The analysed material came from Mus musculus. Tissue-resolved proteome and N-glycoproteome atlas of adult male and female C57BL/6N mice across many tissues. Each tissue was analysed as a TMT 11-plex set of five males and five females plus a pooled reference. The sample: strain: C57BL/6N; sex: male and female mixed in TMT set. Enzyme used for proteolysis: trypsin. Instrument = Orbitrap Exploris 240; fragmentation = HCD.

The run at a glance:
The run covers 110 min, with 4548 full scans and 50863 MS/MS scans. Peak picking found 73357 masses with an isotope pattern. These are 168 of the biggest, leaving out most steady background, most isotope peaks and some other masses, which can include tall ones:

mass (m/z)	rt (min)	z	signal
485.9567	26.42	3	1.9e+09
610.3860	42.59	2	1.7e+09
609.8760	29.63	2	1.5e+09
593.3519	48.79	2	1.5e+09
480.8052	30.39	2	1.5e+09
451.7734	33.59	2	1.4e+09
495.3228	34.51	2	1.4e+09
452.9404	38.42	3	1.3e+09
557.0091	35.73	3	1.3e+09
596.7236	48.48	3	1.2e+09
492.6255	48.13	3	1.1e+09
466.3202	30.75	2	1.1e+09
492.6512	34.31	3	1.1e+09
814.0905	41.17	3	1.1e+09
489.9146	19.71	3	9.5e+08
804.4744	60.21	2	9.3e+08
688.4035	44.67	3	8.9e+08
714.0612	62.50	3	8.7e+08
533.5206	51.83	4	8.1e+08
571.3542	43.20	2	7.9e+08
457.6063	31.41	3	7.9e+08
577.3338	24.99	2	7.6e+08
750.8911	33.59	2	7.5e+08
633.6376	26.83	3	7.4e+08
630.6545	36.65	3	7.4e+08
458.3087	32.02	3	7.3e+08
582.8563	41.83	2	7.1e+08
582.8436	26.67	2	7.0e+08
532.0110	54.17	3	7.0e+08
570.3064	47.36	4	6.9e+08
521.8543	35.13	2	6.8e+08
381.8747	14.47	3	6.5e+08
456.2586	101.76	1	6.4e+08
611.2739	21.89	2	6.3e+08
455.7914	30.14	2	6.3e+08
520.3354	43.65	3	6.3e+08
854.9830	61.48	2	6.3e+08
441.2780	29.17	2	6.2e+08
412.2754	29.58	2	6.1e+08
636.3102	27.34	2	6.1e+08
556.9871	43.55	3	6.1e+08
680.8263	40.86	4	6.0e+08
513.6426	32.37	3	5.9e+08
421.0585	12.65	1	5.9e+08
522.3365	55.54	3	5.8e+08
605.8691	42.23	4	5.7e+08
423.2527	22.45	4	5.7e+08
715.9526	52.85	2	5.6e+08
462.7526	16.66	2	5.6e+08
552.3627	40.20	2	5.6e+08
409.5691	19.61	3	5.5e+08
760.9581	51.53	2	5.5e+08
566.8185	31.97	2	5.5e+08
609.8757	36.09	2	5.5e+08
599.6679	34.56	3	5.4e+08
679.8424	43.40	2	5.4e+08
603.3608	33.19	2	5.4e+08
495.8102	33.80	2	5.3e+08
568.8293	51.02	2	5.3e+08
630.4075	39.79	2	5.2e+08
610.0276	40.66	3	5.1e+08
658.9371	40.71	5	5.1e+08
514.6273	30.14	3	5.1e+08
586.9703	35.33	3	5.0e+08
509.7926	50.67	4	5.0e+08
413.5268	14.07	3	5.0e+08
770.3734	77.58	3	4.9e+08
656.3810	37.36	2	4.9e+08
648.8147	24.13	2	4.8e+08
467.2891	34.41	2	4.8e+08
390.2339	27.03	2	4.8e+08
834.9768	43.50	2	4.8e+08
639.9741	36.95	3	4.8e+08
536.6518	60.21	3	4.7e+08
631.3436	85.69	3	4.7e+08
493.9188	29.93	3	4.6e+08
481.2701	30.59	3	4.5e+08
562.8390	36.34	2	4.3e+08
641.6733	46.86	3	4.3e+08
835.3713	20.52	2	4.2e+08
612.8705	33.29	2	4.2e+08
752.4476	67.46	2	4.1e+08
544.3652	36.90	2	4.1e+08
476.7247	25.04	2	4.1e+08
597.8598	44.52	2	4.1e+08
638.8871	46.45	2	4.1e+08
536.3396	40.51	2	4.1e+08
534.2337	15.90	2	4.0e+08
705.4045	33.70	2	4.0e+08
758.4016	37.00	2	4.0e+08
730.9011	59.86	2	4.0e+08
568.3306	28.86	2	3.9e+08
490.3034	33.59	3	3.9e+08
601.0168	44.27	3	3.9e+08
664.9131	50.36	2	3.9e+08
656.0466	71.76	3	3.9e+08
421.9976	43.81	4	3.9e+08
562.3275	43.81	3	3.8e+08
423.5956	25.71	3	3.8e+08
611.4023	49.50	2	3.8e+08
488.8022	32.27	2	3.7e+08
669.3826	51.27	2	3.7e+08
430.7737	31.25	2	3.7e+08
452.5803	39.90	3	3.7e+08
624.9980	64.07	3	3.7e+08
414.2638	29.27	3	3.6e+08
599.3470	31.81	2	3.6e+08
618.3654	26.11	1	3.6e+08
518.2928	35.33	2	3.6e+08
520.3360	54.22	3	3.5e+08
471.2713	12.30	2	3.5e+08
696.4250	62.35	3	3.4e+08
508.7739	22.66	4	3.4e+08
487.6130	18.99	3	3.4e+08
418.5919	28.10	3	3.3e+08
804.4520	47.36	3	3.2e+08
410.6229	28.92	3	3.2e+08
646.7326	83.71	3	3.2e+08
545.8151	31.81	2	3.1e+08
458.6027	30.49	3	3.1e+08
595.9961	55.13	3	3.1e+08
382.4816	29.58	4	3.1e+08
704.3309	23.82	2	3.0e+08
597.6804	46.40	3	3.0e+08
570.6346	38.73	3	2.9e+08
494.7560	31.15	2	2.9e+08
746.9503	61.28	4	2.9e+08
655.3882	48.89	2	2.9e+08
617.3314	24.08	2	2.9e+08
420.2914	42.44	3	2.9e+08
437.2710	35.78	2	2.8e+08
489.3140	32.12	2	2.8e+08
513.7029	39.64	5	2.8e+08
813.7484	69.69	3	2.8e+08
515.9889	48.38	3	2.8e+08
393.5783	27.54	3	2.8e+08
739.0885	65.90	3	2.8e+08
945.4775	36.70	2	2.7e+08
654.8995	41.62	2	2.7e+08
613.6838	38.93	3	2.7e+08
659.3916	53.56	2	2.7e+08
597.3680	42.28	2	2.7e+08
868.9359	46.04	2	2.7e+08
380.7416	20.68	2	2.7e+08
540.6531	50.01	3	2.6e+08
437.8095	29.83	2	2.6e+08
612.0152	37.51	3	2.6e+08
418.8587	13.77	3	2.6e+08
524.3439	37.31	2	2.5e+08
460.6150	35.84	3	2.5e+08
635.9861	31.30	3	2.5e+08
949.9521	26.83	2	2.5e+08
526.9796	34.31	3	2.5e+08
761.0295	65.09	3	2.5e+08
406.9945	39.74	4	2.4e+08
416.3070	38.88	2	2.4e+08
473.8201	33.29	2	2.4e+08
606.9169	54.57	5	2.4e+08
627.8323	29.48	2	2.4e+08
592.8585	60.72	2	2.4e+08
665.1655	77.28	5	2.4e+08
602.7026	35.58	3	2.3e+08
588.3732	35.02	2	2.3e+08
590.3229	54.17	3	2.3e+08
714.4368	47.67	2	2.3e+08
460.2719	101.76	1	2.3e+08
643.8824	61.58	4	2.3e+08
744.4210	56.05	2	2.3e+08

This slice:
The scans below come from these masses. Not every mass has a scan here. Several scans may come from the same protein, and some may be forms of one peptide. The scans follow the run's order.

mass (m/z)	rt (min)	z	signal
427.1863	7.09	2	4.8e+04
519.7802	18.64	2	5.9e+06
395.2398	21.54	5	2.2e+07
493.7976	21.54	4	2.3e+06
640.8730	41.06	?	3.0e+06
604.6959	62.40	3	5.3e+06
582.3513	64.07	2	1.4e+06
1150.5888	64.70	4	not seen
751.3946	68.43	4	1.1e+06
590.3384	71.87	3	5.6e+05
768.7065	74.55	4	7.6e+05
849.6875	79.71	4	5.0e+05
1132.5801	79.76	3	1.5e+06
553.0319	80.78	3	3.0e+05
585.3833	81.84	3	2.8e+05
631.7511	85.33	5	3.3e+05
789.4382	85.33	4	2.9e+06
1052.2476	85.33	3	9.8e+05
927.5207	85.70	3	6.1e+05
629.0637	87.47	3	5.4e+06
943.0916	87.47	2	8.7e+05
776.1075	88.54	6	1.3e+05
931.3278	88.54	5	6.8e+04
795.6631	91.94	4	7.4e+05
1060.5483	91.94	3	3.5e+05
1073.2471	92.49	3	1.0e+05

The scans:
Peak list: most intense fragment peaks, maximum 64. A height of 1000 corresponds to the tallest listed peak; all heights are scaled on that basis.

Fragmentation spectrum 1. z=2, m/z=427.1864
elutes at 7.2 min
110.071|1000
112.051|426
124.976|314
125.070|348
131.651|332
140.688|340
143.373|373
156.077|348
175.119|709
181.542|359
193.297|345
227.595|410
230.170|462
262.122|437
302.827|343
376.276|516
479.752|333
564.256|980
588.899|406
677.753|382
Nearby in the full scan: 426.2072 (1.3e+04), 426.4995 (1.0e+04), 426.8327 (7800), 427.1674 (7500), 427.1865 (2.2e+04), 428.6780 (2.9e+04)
Fragment matches: nothing assigned
Interpretation: unknown

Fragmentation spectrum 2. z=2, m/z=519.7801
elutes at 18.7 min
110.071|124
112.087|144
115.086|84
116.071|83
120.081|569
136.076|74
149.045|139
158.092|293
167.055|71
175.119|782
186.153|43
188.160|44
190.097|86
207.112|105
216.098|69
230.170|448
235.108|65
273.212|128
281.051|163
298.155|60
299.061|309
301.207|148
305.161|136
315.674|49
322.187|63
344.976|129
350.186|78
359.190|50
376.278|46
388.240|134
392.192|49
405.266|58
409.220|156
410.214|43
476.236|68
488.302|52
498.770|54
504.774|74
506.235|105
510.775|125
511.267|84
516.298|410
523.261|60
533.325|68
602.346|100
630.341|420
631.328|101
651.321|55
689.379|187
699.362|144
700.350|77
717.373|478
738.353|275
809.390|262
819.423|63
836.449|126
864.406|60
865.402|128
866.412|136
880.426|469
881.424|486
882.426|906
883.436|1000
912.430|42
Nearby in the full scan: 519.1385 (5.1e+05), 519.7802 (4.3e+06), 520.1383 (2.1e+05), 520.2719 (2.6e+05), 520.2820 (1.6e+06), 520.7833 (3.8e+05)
Fragment matches:
ion	m/z
y(1) +R	175.119
y(2) +F	322.187
y(3) +S	409.220
y(4) +N	523.261
y(5) +Q	651.321
y(6) +S	738.353
b(1) +[+229.1629]-A	301.207
b(2) +S	388.240
b(3) +Q	516.298
b(4) +N	630.341
b(5) +S	717.373
y(1)-NH3	158.092
y(2)-NH3	305.161
y(3)-NH3	392.192
y(4)-NH3	506.235
b(5)-H2O	699.362
b(5)-NH3	700.350
a(1)	273.212
a(3)	488.302
a(4)	602.346
a(5)	689.379
precursor-H2O++	510.775
precursor-NH3++	511.267
internal SF-CO	207.112
internal SQ	216.098
internal SF	235.108
imm. R-NH3	112.087
imm. F	120.081
tag ion	230.170
Interpretation: [+229.1629]-ASQNSFR
Confidence: 0.99
Source protein: Fumarate hydratase, mitochondrial (Fh, P97807)

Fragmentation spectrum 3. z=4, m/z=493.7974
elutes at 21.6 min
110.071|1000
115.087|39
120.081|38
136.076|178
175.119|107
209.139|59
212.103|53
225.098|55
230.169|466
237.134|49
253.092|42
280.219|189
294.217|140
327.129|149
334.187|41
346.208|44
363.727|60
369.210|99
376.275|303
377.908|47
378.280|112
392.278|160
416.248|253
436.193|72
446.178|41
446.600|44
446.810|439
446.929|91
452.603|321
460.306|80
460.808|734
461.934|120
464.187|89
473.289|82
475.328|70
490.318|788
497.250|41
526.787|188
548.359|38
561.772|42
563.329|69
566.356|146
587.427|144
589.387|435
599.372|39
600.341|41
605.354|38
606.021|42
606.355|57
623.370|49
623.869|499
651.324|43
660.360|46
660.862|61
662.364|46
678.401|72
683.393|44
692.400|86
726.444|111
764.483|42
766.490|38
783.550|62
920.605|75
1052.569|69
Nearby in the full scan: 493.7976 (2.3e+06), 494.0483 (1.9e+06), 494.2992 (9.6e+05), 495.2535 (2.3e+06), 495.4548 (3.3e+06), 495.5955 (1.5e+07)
Fragment matches:
ion	m/z
y(1) +K[+229.1629]	376.275
y(2) +N	490.318
y(3) +V	589.387
y(4) +H	726.444
y(4)++	363.727
y(7) +PND	1052.569
y(7)++	526.787
b(1) +[+229.1629]-K[+229.1629]	587.427
b(1)++	294.217
b(3) +PV	783.550
b(3)++	392.278
b(4) +H	920.605
b(4)++	460.808
b(6)++ +PN	566.356
b(6)+++	377.908
b(7)++ +D	623.869
b(7)+++	416.248
b(8)++ +H	692.400
b(8)+++	461.934
y(2)-NH3	473.289
b(8)-H2O++	683.393
internal VH-CO	209.139
internal PN	212.103
internal DH-CO	225.098
internal VH	237.134
internal DH	253.092
internal PND	327.129
internal PVH	334.187
internal HPND	464.187
imm. H	110.071
tag ion	230.169
Interpretation: [+229.1629]-K[+229.1629]PVHPNDHVNK[+229.1629]
Confidence: 0.99
Source protein: Fumarate hydratase, mitochondrial (Fh, P97807)

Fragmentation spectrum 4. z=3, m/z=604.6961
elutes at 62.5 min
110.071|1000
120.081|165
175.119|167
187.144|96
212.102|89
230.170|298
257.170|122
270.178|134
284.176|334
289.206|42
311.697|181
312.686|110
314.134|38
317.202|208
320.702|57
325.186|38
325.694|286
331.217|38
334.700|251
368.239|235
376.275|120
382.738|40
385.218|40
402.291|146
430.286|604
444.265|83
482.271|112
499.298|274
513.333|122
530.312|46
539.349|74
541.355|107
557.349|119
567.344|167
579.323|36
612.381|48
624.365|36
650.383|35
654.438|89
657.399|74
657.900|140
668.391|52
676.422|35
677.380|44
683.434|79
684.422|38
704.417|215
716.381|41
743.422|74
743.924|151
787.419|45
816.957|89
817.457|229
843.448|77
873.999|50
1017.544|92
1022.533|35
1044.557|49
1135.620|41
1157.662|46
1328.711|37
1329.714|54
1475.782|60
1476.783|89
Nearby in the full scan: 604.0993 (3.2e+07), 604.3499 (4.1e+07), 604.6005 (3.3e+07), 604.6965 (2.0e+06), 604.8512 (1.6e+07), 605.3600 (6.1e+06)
Fragment matches:
ion	m/z
y(1) +R	175.119
y(4) +QIY	579.323
y(5) +H	716.381
y(6) +A	787.419
y(9) +GSL	1044.557
b(1) +[+229.1629]-T	331.217
b(3) +PI	541.355
b(4) +L	654.438
imm. H	110.071
tag ion	230.170
Interpretation: [+229.1629]-TPILLGSLAHQIYR via the M+1 peak
Confidence: 0.85
Likely co-fragmented peptide: [+229.1629]-SLHTLFGDK[+229.1629]LC[+57.0215]AIPNLR, charge 4, m/z 604.10; its peaks: b(2) 430.286, y(4) 499.298, b(3) 567.344, y(5) 612.381, b(4) 668.391, y(7) 843.448

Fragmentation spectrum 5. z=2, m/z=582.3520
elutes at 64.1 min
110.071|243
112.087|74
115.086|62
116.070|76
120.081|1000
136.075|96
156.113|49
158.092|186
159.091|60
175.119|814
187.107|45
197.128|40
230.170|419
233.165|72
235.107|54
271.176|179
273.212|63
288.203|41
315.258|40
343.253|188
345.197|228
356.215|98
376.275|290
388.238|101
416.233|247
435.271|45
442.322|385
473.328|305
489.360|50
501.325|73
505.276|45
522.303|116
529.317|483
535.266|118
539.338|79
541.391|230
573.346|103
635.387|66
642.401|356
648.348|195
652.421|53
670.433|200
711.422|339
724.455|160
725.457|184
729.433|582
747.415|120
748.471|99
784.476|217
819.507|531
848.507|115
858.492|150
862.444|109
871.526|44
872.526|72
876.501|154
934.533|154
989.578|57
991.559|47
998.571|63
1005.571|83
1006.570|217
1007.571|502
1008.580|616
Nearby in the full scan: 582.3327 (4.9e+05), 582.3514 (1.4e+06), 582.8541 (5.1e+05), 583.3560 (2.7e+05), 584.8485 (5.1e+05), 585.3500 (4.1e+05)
Fragment matches:
ion	m/z
y(1) +R	175.119
y(2) +L	288.203
y(3) +F	435.271
y(4) +S	522.303
y(5) +I	635.387
y(6) +L	748.471
y(7) +A	819.507
b(1) +[+229.1629]-D	345.197
b(2) +A	416.233
b(3) +L	529.317
b(4) +I	642.401
b(5) +S	729.433
b(6) +F	876.501
b(7) +L	989.578
y(1)-NH3	158.092
y(2)-NH3	271.176
y(4)-NH3	505.276
b(5)-H2O	711.422
b(6)-H2O	858.492
a(2)	388.238
a(3)	501.325
a(6)	848.507
precursor-H2O++	573.346
internal SF	235.107
imm. R-NH3	112.087
imm. F	120.081
tag ion	230.170
Interpretation: [+229.1629]-DALISFLR
Confidence: 0.99
Source protein: N-acetylneuraminate lyase (Npl, Q9DCJ9)

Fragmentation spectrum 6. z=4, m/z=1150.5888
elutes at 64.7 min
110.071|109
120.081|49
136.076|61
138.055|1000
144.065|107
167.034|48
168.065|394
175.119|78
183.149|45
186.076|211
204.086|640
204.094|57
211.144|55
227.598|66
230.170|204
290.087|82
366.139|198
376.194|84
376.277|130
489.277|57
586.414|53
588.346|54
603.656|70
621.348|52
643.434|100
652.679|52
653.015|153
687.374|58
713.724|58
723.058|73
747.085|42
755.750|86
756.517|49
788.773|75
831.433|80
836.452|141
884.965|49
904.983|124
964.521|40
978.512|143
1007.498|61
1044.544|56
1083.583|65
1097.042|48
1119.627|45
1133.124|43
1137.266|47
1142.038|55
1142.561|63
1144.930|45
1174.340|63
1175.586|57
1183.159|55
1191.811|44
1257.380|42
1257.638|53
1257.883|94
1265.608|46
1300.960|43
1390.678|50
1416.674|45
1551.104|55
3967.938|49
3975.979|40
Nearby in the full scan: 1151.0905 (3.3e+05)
Fragment matches:
ion	m/z
y(1) +R	175.119
y(3) +SN	376.194
y(4) +I	489.277
y(5) +V	588.346
y(7) +NE	831.433
y(9) +NV	1044.544
y(10) +M	1175.586
y(12) +TN	1390.678
b(12)++	836.452
b(13)++ +H	904.983
b(13)+++	603.656
b(14)++ +F	978.512
b(14)+++	652.679
b(16)++ +PL	1083.583
b(17)++ +V	1133.124
b(17)+++	755.750
b(18)+++ +V	788.773
imm. H	110.071
imm. F	120.081
tag ion	230.170
Interpretation: [+229.1629]-AADEVAEGK[+229.1629]LNDHFPLVVWQTGSGTQTNMNVNEVISNR
Confidence: 0.90
Source protein: Fumarate hydratase, mitochondrial (Fh, P97807)

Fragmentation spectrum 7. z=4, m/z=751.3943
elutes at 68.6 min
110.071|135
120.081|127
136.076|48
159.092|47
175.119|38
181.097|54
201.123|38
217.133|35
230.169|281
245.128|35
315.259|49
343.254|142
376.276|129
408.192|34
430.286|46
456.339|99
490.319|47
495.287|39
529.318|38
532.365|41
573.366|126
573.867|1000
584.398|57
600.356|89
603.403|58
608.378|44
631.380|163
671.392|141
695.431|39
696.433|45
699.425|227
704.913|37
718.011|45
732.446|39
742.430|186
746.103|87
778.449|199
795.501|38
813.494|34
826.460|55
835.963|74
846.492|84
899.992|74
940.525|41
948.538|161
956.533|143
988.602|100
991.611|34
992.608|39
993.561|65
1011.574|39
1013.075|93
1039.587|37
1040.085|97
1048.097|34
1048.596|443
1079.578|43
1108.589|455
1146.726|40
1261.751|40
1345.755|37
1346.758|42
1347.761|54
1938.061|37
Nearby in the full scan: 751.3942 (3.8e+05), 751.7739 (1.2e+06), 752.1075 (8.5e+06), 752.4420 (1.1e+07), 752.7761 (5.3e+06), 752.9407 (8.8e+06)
Fragment matches:
ion	m/z
y(1) +K[+229.1629]	376.276
y(3) +GV	532.365
y(7)	948.538
y(8) +M	1079.578
b(3) +[+229.1629]-EVA	529.318
b(4) +A	600.356
b(5) +A	671.392
b(6) +A	742.430
b(8) +PT	940.525
a(2)	430.286
imm. H	110.071
imm. F	120.081
imm. Y	136.076
tag ion	230.169
Interpretation: [+229.1629]-EVAAAAPTLPFYYYHMPSMTGVK[+229.1629]
Confidence: 0.90
Source protein: N-acetylneuraminate lyase (Npl, Q9DCJ9)

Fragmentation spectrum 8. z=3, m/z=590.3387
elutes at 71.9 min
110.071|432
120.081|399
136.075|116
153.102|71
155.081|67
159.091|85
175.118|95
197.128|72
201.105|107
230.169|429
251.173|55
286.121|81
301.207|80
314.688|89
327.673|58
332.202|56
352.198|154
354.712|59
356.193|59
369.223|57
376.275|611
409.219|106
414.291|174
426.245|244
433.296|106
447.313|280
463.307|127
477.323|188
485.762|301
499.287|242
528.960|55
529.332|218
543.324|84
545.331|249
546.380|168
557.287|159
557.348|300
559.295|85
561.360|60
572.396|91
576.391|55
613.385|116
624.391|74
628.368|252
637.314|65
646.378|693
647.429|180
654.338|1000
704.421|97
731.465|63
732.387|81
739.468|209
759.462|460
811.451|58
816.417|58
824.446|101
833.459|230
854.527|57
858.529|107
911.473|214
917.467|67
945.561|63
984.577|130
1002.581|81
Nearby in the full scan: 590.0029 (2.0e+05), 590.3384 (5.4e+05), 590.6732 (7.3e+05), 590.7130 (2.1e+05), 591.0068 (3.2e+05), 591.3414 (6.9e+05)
Fragment matches:
ion	m/z
y(1) +R	175.118
y(3) +PP	369.223
y(4) +G	426.245
y(5) +M	557.287
y(6) +P	654.338
y(6)++	327.673
y(8) +GI	824.446
y(9) +S	911.473
b(1) +[+229.1629]-A	301.207
b(2) +I	414.291
b(3) +M	545.331
b(4) +T	646.378
b(5) +L	759.462
b(6) +V	858.529
b(7) +S	945.561
b(8) +G	1002.581
y(3)-NH3	352.198
y(4)-NH3	409.219
y(6)-NH3	637.314
b(4)-H2O	628.368
b(8)-H2O	984.577
a(5)	731.465
internal GP	155.081
internal PMG	286.121
tag ion	230.169
Interpretation: [+229.1629]-AIMTLVSGIPMGPPR
Confidence: 0.99
Source protein: N-acetylneuraminate lyase (Npl, Q9DCJ9)

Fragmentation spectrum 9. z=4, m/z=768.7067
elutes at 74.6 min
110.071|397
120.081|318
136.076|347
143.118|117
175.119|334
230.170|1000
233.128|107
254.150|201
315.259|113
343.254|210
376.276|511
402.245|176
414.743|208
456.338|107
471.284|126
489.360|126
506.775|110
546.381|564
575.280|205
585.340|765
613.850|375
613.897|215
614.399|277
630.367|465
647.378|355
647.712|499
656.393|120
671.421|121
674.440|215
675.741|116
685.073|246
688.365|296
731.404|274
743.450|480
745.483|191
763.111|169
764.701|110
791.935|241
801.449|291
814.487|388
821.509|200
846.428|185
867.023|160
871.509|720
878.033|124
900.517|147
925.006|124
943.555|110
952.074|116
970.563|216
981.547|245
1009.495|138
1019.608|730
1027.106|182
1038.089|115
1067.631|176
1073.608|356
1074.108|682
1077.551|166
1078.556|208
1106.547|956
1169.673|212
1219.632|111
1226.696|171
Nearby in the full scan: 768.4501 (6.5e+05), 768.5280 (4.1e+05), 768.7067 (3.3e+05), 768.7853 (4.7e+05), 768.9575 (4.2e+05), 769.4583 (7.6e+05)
Fragment matches:
ion	m/z
y(1) +K[+229.1629]	376.276
y(2) +L	489.360
y(3) +G	546.381
y(4) +Q	674.440
y(5) +F	821.509
y(7) +PT	1019.608
y(9)++ +K[+229.1629]I	745.483
y(11)++ +QD	867.023
y(13)++ +GI	952.074
b(1) +[+229.1629]-I	343.254
b(5)++	414.743
b(6)++ +L	471.284
b(8) +LD	1169.673
b(8)++	585.340
b(9) +G	1226.696
b(9)++	613.850
b(12)++ +IQD	791.935
b(13)++ +K[+229.1629]	970.563
b(13)+++	647.378
b(14)++ +I	1027.106
b(14)+++	685.073
y(13)-NH3++	943.555
a(1)	315.259
imm. F	120.081
tag ion	230.170
b(13)+++ iso1	647.712
Interpretation: [+229.1629]-IRAEELLDGIQDK[+229.1629]IPTFQGLK[+229.1629]
Confidence: 0.99
Source protein: N-acetylneuraminate lyase (Npl, Q9DCJ9)
Likely co-fragmented peptide: [+229.1629]-ALSEIAGITLPYDTLDQVR, charge 3, m/z 768.76; its peaks: y(1) 175.119, y(3) 402.245, b(4) 630.367, y(6) 731.404, b(5) 743.450, b(6) 814.487, y(7) 846.428, b(7) 871.509, y(8) 1009.495, y(9) 1106.547, y(10) 1219.632

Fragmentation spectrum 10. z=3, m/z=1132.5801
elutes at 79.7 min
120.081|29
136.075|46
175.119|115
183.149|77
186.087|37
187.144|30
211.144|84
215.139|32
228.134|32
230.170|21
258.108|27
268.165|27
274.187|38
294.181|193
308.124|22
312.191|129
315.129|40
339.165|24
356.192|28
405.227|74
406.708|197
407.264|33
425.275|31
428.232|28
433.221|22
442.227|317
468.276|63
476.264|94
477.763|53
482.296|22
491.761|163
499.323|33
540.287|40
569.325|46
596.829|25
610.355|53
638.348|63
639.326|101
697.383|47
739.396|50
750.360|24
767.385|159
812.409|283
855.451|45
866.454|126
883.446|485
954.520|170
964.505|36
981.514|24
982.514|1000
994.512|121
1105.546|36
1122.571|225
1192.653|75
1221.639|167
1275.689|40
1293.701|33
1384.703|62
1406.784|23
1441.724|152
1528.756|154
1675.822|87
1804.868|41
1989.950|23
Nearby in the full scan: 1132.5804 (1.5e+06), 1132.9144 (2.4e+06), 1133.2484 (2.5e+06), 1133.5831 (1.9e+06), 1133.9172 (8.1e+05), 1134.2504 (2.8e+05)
Fragment matches:
ion	m/z
y(1) +R	175.119
y(2) +V	274.187
y(3) +M	405.227
y(4) +A	476.264
y(5) +Y	639.326
y(6) +Q	767.385
y(7) +V	866.454
y(8) +Q	994.512
y(9) +Q	1122.571
y(10) +V	1221.639
y(11) +Y	1384.703
y(12) +G	1441.724
y(13) +S	1528.756
y(14) +F	1675.822
y(15) +E	1804.868
y(17) +GQ	1989.950
b(2) +[+229.1629]-TH	468.276
b(3) +T	569.325
b(4) +Q	697.383
b(5) +D	812.409
b(5)++	406.708
b(6) +A	883.446
b(6)++	442.227
b(7) +V	982.514
b(7)++	491.761
b(8)++ +P	540.287
b(9) +L	1192.653
b(9)++	596.829
b(10) +T	1293.701
b(11) +L	1406.784
y(6)-NH3	750.360
y(9)-NH3	1105.546
b(6)-H2O++	433.221
b(7)-H2O	964.505
b(10)-H2O	1275.689
b(10)-H2O++	638.348
a(6)	855.451
a(7)	954.520
internal PL-CO	183.149
internal GQ	186.087
internal LT-CO	187.144
internal PL	211.144
internal LT	215.139
internal VQ	228.134
internal QE	258.108
internal AVP	268.165
internal PLT-H2O	294.181
internal SGY	308.124
internal PLT	312.191
internal QDA	315.129
internal VQQ	356.192
internal PLTL	425.275
internal PLTLG	482.296
internal PLTLGQ	610.355
imm. F	120.081
imm. Y	136.075
tag ion	230.170
Interpretation: [+229.1629]-THTQDAVPLTLGQEFSGYVQQVQYAMVR
Confidence: 0.99
Source protein: Fumarate hydratase, mitochondrial (Fh, P97807)

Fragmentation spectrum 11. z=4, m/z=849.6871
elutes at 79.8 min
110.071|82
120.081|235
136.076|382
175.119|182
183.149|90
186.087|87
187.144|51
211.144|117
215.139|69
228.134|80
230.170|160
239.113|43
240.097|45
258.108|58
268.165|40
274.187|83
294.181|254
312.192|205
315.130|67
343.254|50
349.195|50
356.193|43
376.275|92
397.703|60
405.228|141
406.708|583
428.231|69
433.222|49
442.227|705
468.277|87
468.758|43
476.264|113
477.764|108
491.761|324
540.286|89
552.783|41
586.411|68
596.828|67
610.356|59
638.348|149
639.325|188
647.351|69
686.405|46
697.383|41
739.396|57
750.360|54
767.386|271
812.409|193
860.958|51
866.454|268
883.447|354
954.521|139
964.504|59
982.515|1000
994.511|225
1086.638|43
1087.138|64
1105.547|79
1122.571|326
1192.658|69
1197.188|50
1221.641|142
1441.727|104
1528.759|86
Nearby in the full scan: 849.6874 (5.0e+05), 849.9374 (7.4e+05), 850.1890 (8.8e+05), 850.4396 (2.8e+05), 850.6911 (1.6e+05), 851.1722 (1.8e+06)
The same neutral mass as scan 10, at another charge and at about the same time. Shared peaks include scan 10's y(5), y(6), y(7), y(8), y(9), y(10), y(12) and y(13).
Fragment matches:
ion	m/z
y(1) +R	175.119
y(2) +V	274.187
y(3) +M	405.228
y(4) +A	476.264
y(5) +Y	639.325
y(6) +Q	767.386
y(7) +V	866.454
y(8) +Q	994.511
y(9) +Q	1122.571
y(10) +V	1221.641
y(12) +GY	1441.727
y(13) +S	1528.759
b(2) +[+229.1629]-TH	468.277
b(4) +TQ	697.383
b(4)++	349.195
b(5) +D	812.409
b(5)++	406.708
b(6) +A	883.447
b(6)++	442.227
b(7) +V	982.515
b(7)++	491.761
b(8)++ +P	540.286
b(9) +L	1192.658
b(9)++	596.828
b(10)++ +T	647.351
b(14)++	860.958
y(6)-NH3	750.360
y(9)-NH3	1105.547
b(5)-H2O++	397.703
b(6)-H2O++	433.222
b(7)-H2O	964.504
b(10)-H2O++	638.348
a(7)	954.521
internal PL-CO	183.149
internal GQ	186.087
internal LT-CO	187.144
internal PL	211.144
internal LT	215.139
internal VQ	228.134
internal HT	239.113
internal QE-H2O	240.097
internal QE	258.108
internal AVP	268.165
internal PLT-H2O	294.181
internal PLT	312.192
internal QDA	315.130
internal VQQ	356.193
internal PLTLGQ	610.356
imm. H	110.071
imm. F	120.081
imm. Y	136.076
tag ion	230.170
Interpretation: [+229.1629]-THTQDAVPLTLGQEFSGYVQQVQYAMVR
Confidence: 0.99
Source protein: Fumarate hydratase, mitochondrial (Fh, P97807)

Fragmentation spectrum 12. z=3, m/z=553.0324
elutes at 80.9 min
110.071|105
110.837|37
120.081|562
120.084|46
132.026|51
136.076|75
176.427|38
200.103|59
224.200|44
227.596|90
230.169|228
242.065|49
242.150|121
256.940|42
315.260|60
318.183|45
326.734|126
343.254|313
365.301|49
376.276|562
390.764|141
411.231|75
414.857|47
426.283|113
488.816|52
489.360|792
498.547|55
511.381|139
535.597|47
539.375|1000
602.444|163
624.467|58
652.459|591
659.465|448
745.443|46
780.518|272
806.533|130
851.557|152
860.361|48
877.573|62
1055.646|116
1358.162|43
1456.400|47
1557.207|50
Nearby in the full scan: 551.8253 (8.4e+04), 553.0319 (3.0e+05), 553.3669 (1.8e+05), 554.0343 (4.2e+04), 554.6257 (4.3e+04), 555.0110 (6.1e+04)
Fragment matches:
ion	m/z
y(1) +K[+229.1629]	376.276
y(2) +L	489.360
y(3) +I	602.444
y(4) +G	659.465
y(5) +F	806.533
y(6) +A	877.573
b(1) +[+229.1629]-I	343.254
b(3) +PV	539.375
b(4) +I	652.459
b(5) +Q	780.518
b(6) +A	851.557
b(8) +FG	1055.646
a(1)	315.260
a(3)	511.381
a(4)	624.467
internal QA	200.103
internal IQ	242.150
internal FGI	318.183
imm. F	120.081
tag ion	230.169
Interpretation: [+229.1629]-IPVIQAFGILK[+229.1629]
Confidence: 0.99
Source protein: Fumarate hydratase, mitochondrial (Fh, P97807)

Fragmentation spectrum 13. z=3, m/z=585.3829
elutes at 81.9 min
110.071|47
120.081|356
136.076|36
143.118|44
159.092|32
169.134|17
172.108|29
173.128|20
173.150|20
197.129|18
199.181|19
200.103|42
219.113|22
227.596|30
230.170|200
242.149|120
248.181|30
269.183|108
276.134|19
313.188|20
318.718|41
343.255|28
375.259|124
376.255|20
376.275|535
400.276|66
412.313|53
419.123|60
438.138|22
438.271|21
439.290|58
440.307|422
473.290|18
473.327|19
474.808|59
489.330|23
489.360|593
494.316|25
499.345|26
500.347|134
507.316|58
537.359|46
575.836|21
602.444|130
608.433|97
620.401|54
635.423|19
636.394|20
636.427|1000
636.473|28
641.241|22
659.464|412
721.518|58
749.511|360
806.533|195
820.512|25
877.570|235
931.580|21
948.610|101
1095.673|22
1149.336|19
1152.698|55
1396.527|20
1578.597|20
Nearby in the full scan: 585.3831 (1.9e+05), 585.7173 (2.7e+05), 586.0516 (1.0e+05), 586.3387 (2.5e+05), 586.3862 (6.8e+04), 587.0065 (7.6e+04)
Against scan 12, this peptide measures about 97.05 Da heavier. The peaks in common include scan 12's y(1), y(2), y(3), y(4) and y(5). Shifted by that mass: scan 12's b(1) to 440.307 (b(2) here), b(3) to 636.427 (b(4) here), b(4) to 749.511 (b(5) here), b(5) to 877.570 (b(6) here), b(6) to 948.610 (b(7) here).
Fragment matches:
ion	m/z
y(1) +K[+229.1629]	376.275
y(2) +L	489.360
y(3) +I	602.444
y(4) +G	659.464
y(5) +F	806.533
y(6)++ +A	439.290
b(2) +[+229.1629]-PI	440.307
b(3) +P	537.359
b(4) +V	636.427
b(5) +I	749.511
b(6) +Q	877.570
b(7) +A	948.610
b(8) +F	1095.673
b(9) +G	1152.698
b(7)-NH3	931.580
a(2)	412.313
a(4)	608.433
a(5)	721.518
internal PV-CO	169.134
internal QA-CO	172.108
internal PV	197.129
internal QA	200.103
internal AF	219.113
internal IQ	242.149
internal AFG	276.134
internal IQA	313.188
internal PVIQ	438.271
imm. F	120.081
tag ion	230.170
Interpretation: [+229.1629]-PIPVIQAFGILK[+229.1629]
Confidence: 0.99
Source protein: Fumarate hydratase, mitochondrial (Fh, P97807)

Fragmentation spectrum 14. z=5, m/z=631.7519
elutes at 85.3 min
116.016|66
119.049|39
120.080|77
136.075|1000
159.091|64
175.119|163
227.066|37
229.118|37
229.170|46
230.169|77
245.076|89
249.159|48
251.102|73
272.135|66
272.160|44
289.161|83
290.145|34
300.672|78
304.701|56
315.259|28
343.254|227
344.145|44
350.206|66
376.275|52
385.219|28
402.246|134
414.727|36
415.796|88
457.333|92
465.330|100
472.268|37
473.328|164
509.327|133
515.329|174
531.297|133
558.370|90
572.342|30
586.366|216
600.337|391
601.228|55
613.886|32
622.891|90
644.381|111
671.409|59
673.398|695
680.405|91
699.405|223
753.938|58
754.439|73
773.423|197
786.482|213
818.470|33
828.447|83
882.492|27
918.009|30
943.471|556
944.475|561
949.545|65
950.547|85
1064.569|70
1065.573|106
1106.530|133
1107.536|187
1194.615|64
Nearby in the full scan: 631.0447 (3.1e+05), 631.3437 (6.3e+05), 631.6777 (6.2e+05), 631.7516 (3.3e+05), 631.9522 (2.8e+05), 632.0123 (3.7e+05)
Fragment matches:
ion	m/z
y(1) +K[+229.1629]	376.275
y(2) +P	473.328
y(3)++ +K[+229.1629]	415.796
y(4)++ +V	465.330
y(5)++ +W	558.370
y(6)++ +E	622.891
y(7)++ +D	680.405
y(8)++ +F	753.938
y(10)++ +EQ	882.492
y(11)++ +A	918.009
b(3) +[+229.1629]-ETA	531.297
b(4) +I	644.381
b(5) +E	773.423
y(6)-H2O++	613.886
imm. F	120.080
imm. Y	136.075
imm. W	159.091
tag ion	230.169
y(8)++ iso1	754.439
Interpretation: [+229.1629]-ETAIELGYLTAEQFDEWVK[+229.1629]PK[+229.1629]
Confidence: 0.99
Source protein: Fumarate hydratase, mitochondrial (Fh, P97807)
Likely co-fragmented peptide: [+229.1629]-LPC[+57.0215]VEDYLSAILNR, charge 3, m/z 631.34; its peaks: y(1) 175.119, y(2) 289.161, y(3) 402.246, y(4) 515.329, y(5) 586.366, b(3) 600.337, y(6) 673.398, b(4) 699.405, y(7) 786.482, b(5) 828.447, b(6) 943.471, y(8) 949.545, y(9) 1064.569, b(7) 1106.530

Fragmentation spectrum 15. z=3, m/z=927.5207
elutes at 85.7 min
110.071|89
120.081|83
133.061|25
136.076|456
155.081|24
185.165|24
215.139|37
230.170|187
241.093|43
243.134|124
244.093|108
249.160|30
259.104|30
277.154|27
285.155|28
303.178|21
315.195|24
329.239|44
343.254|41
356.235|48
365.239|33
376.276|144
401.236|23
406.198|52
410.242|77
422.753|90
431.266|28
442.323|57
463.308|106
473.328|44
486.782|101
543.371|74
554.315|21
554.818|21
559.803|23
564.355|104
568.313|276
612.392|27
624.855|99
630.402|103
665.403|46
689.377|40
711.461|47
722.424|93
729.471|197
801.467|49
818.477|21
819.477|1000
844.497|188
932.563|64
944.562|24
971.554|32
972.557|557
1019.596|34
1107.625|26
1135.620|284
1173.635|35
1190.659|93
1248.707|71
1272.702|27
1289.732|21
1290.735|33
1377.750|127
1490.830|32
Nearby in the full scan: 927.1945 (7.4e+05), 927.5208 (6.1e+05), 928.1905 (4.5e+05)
Fragment matches:
ion	m/z
y(1) +K[+229.1629]	376.276
y(2) +S	463.308
y(3) +T	564.355
y(4) +T	665.403
y(5) +G	722.424
y(6) +P	819.477
y(6)++	410.242
y(7) +L	932.563
y(8) +S	1019.596
y(10) +GN	1190.659
y(11) +V	1289.732
b(1) +[+229.1629]-V	329.239
b(2) +L	442.323
b(3) +T	543.371
b(4) +S	630.402
b(5) +V	729.471
b(6) +D	844.497
b(7) +Q	972.557
b(8) +Y	1135.620
b(9) +L	1248.707
b(10) +E	1377.750
b(11) +L	1490.830
y(6)-H2O	801.467
y(6)-H2O++	401.236
y(10)-NH3	1173.635
y(11)-NH3	1272.702
b(4)-H2O	612.392
b(5)-H2O	711.461
a(7)	944.562
a(8)	1107.625
internal PG	155.081
internal LT	215.139
internal GNS-H2O	241.093
internal LE	243.134
internal DQ	244.093
internal YL-CO	249.160
internal GNS	259.104
internal YL	277.154
internal YLE	406.198
imm. Y	136.076
tag ion	230.170
y(11) iso1	1290.735
Interpretation: [+229.1629]-VLTSVDQYLELVGNSLPGTTSK[+229.1629] via the M+1 peak
Confidence: 0.99
Source protein: Protein Niban 2 (Niban2, Q8R1F1)

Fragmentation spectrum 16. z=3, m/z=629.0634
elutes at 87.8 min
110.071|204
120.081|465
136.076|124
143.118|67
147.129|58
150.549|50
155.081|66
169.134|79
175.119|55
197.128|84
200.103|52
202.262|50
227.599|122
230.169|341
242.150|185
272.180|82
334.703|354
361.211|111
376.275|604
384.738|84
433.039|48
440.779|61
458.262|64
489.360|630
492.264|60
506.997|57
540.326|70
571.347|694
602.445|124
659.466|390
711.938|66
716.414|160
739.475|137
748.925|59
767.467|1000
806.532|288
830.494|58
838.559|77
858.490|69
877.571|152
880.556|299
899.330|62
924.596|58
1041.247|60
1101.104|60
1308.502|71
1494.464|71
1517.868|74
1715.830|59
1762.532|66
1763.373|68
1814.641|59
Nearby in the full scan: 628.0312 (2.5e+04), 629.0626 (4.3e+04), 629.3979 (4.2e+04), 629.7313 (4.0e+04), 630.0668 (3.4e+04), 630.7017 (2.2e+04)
Compared with scan 13, this peptide measures about 131.04 Da heavier. Shared peaks include scan 13's y(1), y(2), y(3), y(4) and y(5). Moved by the same mass: that scan's b(2) to 571.347 (b(3) here), b(4) to 767.467 (b(5) here), b(5) to 880.556 (b(6) here).
Fragment matches:
ion	m/z
y(1) +K[+229.1629]	376.275
y(2) +L	489.360
y(3) +I	602.445
y(4) +G	659.466
y(5) +F	806.532
y(6) +A	877.571
b(1) +[+229.1629]-M	361.211
b(2) +P	458.262
b(3) +I	571.347
b(5) +PV	767.467
b(6) +I	880.556
a(5)	739.475
internal PV-CO	169.134
internal PV	197.128
internal QA	200.103
internal IQ	242.150
imm. F	120.081
tag ion	230.169
Interpretation: [+229.1629]-MPIPVIQAFGILK[+229.1629]
Confidence: 0.99
Source protein: Fumarate hydratase, mitochondrial (Fh, P97807)

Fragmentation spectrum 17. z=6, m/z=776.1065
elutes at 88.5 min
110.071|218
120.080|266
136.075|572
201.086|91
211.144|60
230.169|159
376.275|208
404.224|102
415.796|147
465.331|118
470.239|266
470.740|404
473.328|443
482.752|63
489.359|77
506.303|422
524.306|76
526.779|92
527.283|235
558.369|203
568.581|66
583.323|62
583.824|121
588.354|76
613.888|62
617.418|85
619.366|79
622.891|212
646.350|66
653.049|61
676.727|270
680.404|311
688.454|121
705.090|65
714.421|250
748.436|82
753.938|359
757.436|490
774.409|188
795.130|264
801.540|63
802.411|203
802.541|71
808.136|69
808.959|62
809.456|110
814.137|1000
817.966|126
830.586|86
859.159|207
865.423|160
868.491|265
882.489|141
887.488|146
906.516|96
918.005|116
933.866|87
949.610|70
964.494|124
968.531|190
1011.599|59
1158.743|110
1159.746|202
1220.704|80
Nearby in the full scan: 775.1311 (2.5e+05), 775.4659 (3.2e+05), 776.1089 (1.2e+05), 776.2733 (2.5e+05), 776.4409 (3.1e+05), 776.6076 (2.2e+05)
Relative to scan 14, this peptide measures about 1496.87 Da heavier. The peaks in common include that scan's y(3)++, y(4)++, y(5)++, y(6)++, y(7)++, y(8)++, y(10)++ and y(11)++.
Fragment matches:
ion	m/z
y(1) +K[+229.1629]	376.275
y(2) +P	473.328
y(3) +K[+229.1629]	830.586
y(3)++	415.796
y(4)++ +V	465.331
y(5)++ +W	558.369
y(6)++ +E	622.891
y(7)++ +D	680.404
y(8)++ +F	753.938
y(9)++ +Q	817.966
y(10)++ +E	882.489
y(11)++ +A	918.005
y(12)++ +T	968.531
b(5)	1011.599
b(5)++	506.303
b(11)+++	619.366
b(12)+++ +T	653.049
b(13)+++ +A	676.727
b(14)+++ +I	714.421
b(15)+++ +E	757.436
b(16)+++ +L	795.130
b(17)++ +G	1220.704
b(17)+++	814.137
b(18)+++ +Y	868.491
y(6)-H2O++	613.888
y(9)-H2O++	808.959
y(9)-NH3++	809.456
internal AE	201.086
internal K[+229.1629]ET	588.354
imm. H	110.071
imm. F	120.080
imm. Y	136.075
tag ion	230.169
Interpretation: [+229.1629]-TAHK[+229.1629]N[+0.9840]GSTLK[+229.1629]ETAIELGYLTAEQFDEWVK[+229.1629]PK[+229.1629]
Confidence: 0.98
Source protein: Fumarate hydratase, mitochondrial (Fh, P97807)

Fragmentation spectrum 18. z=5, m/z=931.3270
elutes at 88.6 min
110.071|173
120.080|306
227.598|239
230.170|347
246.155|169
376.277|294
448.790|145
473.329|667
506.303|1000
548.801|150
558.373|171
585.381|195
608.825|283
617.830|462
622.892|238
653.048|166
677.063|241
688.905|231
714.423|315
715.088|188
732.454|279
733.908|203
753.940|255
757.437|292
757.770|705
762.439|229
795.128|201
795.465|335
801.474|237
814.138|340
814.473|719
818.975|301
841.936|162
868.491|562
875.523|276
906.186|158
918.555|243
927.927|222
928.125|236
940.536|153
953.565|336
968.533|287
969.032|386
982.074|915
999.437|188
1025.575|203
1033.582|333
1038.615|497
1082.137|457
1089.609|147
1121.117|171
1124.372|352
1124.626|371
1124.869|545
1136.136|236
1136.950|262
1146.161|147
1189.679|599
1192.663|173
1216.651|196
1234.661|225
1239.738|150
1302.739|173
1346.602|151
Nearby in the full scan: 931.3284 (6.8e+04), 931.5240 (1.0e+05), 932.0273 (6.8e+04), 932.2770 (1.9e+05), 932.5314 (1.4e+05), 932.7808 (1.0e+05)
Fragment matches:
ion	m/z
y(1) +K[+229.1629]	376.277
y(2) +P	473.329
y(5)++ +WVK[+229.1629]	558.373
y(6)++ +E	622.892
y(8)++ +FD	753.940
y(12)++	968.533
b(4)++	448.790
b(5)++ +N[+0.9840]	506.303
b(12)+++	653.048
b(14)+++ +AI	714.423
b(15)+++ +E	757.437
b(16)+++ +L	795.128
b(17)+++ +G	814.138
b(18)+++ +Y	868.491
b(19)+++ +L	906.186
imm. H	110.071
imm. F	120.080
tag ion	230.170
b(15)+++ iso1	757.770
b(16)+++ iso1	795.465
b(17)+++ iso1	814.473
y(12)++ iso1	969.032
Interpretation: [+229.1629]-TAHK[+229.1629]N[+0.9840]GSTLK[+229.1629]ETAIELGYLTAEQFDEWVK[+229.1629]PK[+229.1629] via the M+1 peak
Confidence: 0.90
Source protein: Fumarate hydratase, mitochondrial (Fh, P97807)

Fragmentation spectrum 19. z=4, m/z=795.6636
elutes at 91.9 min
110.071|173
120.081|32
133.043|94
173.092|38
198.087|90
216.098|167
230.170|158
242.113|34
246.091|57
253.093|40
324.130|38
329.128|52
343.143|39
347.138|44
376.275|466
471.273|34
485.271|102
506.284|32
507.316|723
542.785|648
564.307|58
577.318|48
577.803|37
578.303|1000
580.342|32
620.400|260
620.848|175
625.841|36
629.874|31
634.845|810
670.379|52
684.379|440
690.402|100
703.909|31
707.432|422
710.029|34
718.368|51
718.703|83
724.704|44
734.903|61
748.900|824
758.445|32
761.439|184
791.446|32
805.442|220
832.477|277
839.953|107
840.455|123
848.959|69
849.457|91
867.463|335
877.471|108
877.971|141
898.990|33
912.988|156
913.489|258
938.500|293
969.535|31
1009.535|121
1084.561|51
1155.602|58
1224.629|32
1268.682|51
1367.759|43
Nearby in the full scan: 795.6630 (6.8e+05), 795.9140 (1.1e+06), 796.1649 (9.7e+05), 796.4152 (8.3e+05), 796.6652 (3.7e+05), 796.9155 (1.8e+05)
Fragment matches:
ion	m/z
y(1) +K[+229.1629]	376.275
y(2) +M	507.316
y(3) +L	620.400
y(4) +S	707.432
y(5) +C[+57.0215]	867.463
y(6) +A	938.500
y(7) +A	1009.535
y(9) +NT	1224.629
b(2) +[+229.1629]-FE	506.284
b(3) +A	577.318
b(4) +L	690.402
b(5) +A	761.439
b(6) +A	832.477
b(7) +H	969.535
b(7)++	485.271
b(8) +D	1084.561
b(8)++	542.785
b(9) +A	1155.602
b(9)++	578.303
b(10) +L	1268.682
b(10)++	634.845
b(11) +V	1367.759
b(11)++	684.379
b(12)++ +E	748.900
b(13)++ +L	805.442
b(14)++ +S	848.959
b(15)++ +G	877.471
b(16)++ +A	912.988
y(5)-H2O	849.457
b(10)-H2O++	625.841
b(14)-H2O++	839.953
internal TA	173.092
internal NT-H2O	198.087
internal NT	216.098
internal MN	246.091
internal HD	253.093
internal AHD	324.130
internal MNT-H2O	329.128
internal MNT	347.138
imm. H	110.071
imm. F	120.081
imm. C(cam)	133.043
tag ion	230.170
b(14)-H2O++ iso1	840.455
b(15)++ iso1	877.971
b(16)++ iso1	913.489
Interpretation: [+229.1629]-FEALAAHDALVELSGAMNTAAC[+57.0215]SLMK[+229.1629]
Confidence: 0.99
Source protein: Fumarate hydratase, mitochondrial (Fh, P97807)

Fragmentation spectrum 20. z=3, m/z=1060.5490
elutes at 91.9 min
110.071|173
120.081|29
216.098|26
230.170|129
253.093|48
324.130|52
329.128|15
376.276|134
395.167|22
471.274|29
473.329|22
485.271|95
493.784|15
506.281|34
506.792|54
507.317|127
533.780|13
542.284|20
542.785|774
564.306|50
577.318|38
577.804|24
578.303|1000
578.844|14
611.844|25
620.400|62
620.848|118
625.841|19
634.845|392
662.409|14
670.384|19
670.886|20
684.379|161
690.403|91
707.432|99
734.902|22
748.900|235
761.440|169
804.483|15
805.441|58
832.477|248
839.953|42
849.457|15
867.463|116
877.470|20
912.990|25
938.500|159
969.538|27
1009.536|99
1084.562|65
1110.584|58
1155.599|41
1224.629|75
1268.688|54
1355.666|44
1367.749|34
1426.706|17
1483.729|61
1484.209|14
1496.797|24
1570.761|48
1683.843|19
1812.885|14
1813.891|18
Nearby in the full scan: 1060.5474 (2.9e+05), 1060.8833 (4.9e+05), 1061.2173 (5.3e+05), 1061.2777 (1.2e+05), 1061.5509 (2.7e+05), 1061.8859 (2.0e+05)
The same neutral mass as scan 19, at another charge and at about the same time. Recurring here: scan 19's y(1), y(2), y(3), y(4), y(5), y(6), y(7) and y(9).
Fragment matches:
ion	m/z
y(1) +K[+229.1629]	376.276
y(2) +M	507.317
y(3) +L	620.400
y(4) +S	707.432
y(5) +C[+57.0215]	867.463
y(6) +A	938.500
y(7) +A	1009.536
y(8) +T	1110.584
y(9) +N	1224.629
y(10) +M	1355.666
y(11) +A	1426.706
y(12) +G	1483.729
y(13) +S	1570.761
y(14) +L	1683.843
y(15) +E	1812.885
b(2) +[+229.1629]-FE	506.281
b(3) +A	577.318
b(4) +L	690.403
b(5) +A	761.440
b(6) +A	832.477
b(7) +H	969.538
b(7)++	485.271
b(8) +D	1084.562
b(8)++	542.785
b(9) +A	1155.599
b(9)++	578.303
b(10) +L	1268.688
b(10)++	634.845
b(11) +V	1367.749
b(11)++	684.379
b(12) +E	1496.797
b(12)++	748.900
b(13)++ +L	805.441
b(15)++ +SG	877.470
b(16)++ +A	912.990
y(5)-H2O	849.457
b(8)-H2O++	533.780
b(10)-H2O++	625.841
b(14)-H2O++	839.953
a(4)	662.409
a(6)	804.483
internal NT	216.098
internal HD	253.093
internal AHD	324.130
internal AAHD	395.167
imm. H	110.071
imm. F	120.081
tag ion	230.170
y(15) iso1	1813.891
Interpretation: [+229.1629]-FEALAAHDALVELSGAMNTAAC[+57.0215]SLMK[+229.1629]
Confidence: 0.99
Source protein: Fumarate hydratase, mitochondrial (Fh, P97807)

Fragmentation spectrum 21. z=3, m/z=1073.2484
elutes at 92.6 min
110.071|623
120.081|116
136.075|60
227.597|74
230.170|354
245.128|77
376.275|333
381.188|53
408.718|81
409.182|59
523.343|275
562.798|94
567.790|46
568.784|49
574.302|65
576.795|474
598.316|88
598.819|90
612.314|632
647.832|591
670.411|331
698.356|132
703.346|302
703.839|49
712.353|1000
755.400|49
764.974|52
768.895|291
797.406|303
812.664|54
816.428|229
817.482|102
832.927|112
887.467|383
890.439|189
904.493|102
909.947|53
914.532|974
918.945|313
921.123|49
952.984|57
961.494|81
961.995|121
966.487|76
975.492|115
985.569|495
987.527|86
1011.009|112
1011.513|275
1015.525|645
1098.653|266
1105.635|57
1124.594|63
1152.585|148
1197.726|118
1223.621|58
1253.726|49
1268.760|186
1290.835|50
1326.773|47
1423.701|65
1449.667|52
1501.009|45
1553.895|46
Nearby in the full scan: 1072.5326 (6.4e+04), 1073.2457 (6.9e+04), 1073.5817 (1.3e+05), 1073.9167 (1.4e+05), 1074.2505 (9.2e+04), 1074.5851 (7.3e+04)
Fragment matches:
ion	m/z
y(1) +K[+229.1629]	376.275
y(2) +F	523.343
y(3) +F	670.411
y(4) +F	817.482
y(5) +P	914.532
y(6) +A	985.569
y(7) +I	1098.653
y(8) +V	1197.726
y(9) +A	1268.760
y(12) +DGI	1553.895
b(3) +[+229.1629]-ESQ	574.302
b(4) +E	703.346
b(5) +L	816.428
b(6) +A	887.467
b(7) +Q	1015.525
b(8) +H	1152.585
b(8)++	576.795
b(9) +A	1223.621
b(9)++	612.314
b(10)++ +A	647.832
b(11) +E	1423.701
b(11)++	712.353
b(12)++ +I	768.895
b(13)++ +G	797.406
b(14)++ +A	832.927
b(15)++ +D	890.439
b(16)++ +G	918.945
b(17)++ +I	975.492
b(18)++ +A	1011.009
b(8)-H2O++	567.790
b(11)-NH3++	703.839
b(16)-H2O++	909.947
b(17)-H2O++	966.487
a(7)	987.527
a(8)	1124.594
internal PF	245.128
internal HAAE	409.182
imm. H	110.071
imm. F	120.081
tag ion	230.170
Interpretation: [+229.1629]-ESQELAQHAAEIGADGIAVIAPFFFK[+229.1629]
Confidence: 0.99
Source protein: N-acetylneuraminate lyase (Npl, Q9DCJ9)

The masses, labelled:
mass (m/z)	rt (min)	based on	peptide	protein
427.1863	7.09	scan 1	unlabelled	-
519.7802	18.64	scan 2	[+229.1629]-ASQNSFR	Fh
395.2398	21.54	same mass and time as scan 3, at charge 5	[+229.1629]-K[+229.1629]PVHPNDHVNK[+229.1629]	Fh
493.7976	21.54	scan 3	[+229.1629]-K[+229.1629]PVHPNDHVNK[+229.1629]	Fh
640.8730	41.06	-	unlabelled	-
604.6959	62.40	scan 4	[+229.1629]-TPILLGSLAHQIYR via the M+1 peak	-
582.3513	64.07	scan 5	[+229.1629]-DALISFLR	Npl
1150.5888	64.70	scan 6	[+229.1629]-AADEVAEGK[+229.1629]LNDHFPLVVWQTGSGTQTNMNVNEVISNR	Fh
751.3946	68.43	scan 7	[+229.1629]-EVAAAAPTLPFYYYHMPSMTGVK[+229.1629]	Npl
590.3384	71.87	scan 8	[+229.1629]-AIMTLVSGIPMGPPR	Npl
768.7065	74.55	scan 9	[+229.1629]-IRAEELLDGIQDK[+229.1629]IPTFQGLK[+229.1629]	Npl
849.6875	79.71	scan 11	[+229.1629]-THTQDAVPLTLGQEFSGYVQQVQYAMVR	Fh
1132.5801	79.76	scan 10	[+229.1629]-THTQDAVPLTLGQEFSGYVQQVQYAMVR	Fh
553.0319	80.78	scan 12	[+229.1629]-IPVIQAFGILK[+229.1629]	Fh
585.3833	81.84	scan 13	[+229.1629]-PIPVIQAFGILK[+229.1629]	Fh
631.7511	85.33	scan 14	[+229.1629]-ETAIELGYLTAEQFDEWVK[+229.1629]PK[+229.1629]	Fh
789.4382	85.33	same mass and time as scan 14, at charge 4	[+229.1629]-ETAIELGYLTAEQFDEWVK[+229.1629]PK[+229.1629]	Fh
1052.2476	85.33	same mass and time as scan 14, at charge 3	[+229.1629]-ETAIELGYLTAEQFDEWVK[+229.1629]PK[+229.1629]	Fh
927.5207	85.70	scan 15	[+229.1629]-VLTSVDQYLELVGNSLPGTTSK[+229.1629] via the M+1 peak	Niban2
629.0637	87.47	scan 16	[+229.1629]-MPIPVIQAFGILK[+229.1629]	Fh
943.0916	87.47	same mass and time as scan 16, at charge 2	[+229.1629]-MPIPVIQAFGILK[+229.1629]	Fh
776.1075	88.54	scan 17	[+229.1629]-TAHK[+229.1629]N[+0.9840]GSTLK[+229.1629]ETAIELGYLTAEQFDEWVK[+229.1629]PK[+229.1629]	Fh
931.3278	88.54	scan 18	[+229.1629]-TAHK[+229.1629]N[+0.9840]GSTLK[+229.1629]ETAIELGYLTAEQFDEWVK[+229.1629]PK[+229.1629] via the M+1 peak	Fh
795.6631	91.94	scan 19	[+229.1629]-FEALAAHDALVELSGAMNTAAC[+57.0215]SLMK[+229.1629]	Fh
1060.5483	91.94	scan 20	[+229.1629]-FEALAAHDALVELSGAMNTAAC[+57.0215]SLMK[+229.1629]	Fh
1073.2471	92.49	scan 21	[+229.1629]-ESQELAQHAAEIGADGIAVIAPFFFK[+229.1629]	Npl

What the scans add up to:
- Scans 2, 3, 6, 10, 11, 12, 13, 14, 16, 17, 18, 19 and 20: 10 peptides of Fumarate hydratase, mitochondrial (Fh, P97807). These scans cover residues 42-48, 85-97, 120-157, 170-180, 231-258, 309-334 and 471-501 of its 507 residues.
- Scans 5, 7, 8, 9 and 21: 5 peptides of N-acetylneuraminate lyase (Npl, Q9DCJ9). These scans cover residues 92-117, 122-173 and 268-282 of its 320 residues.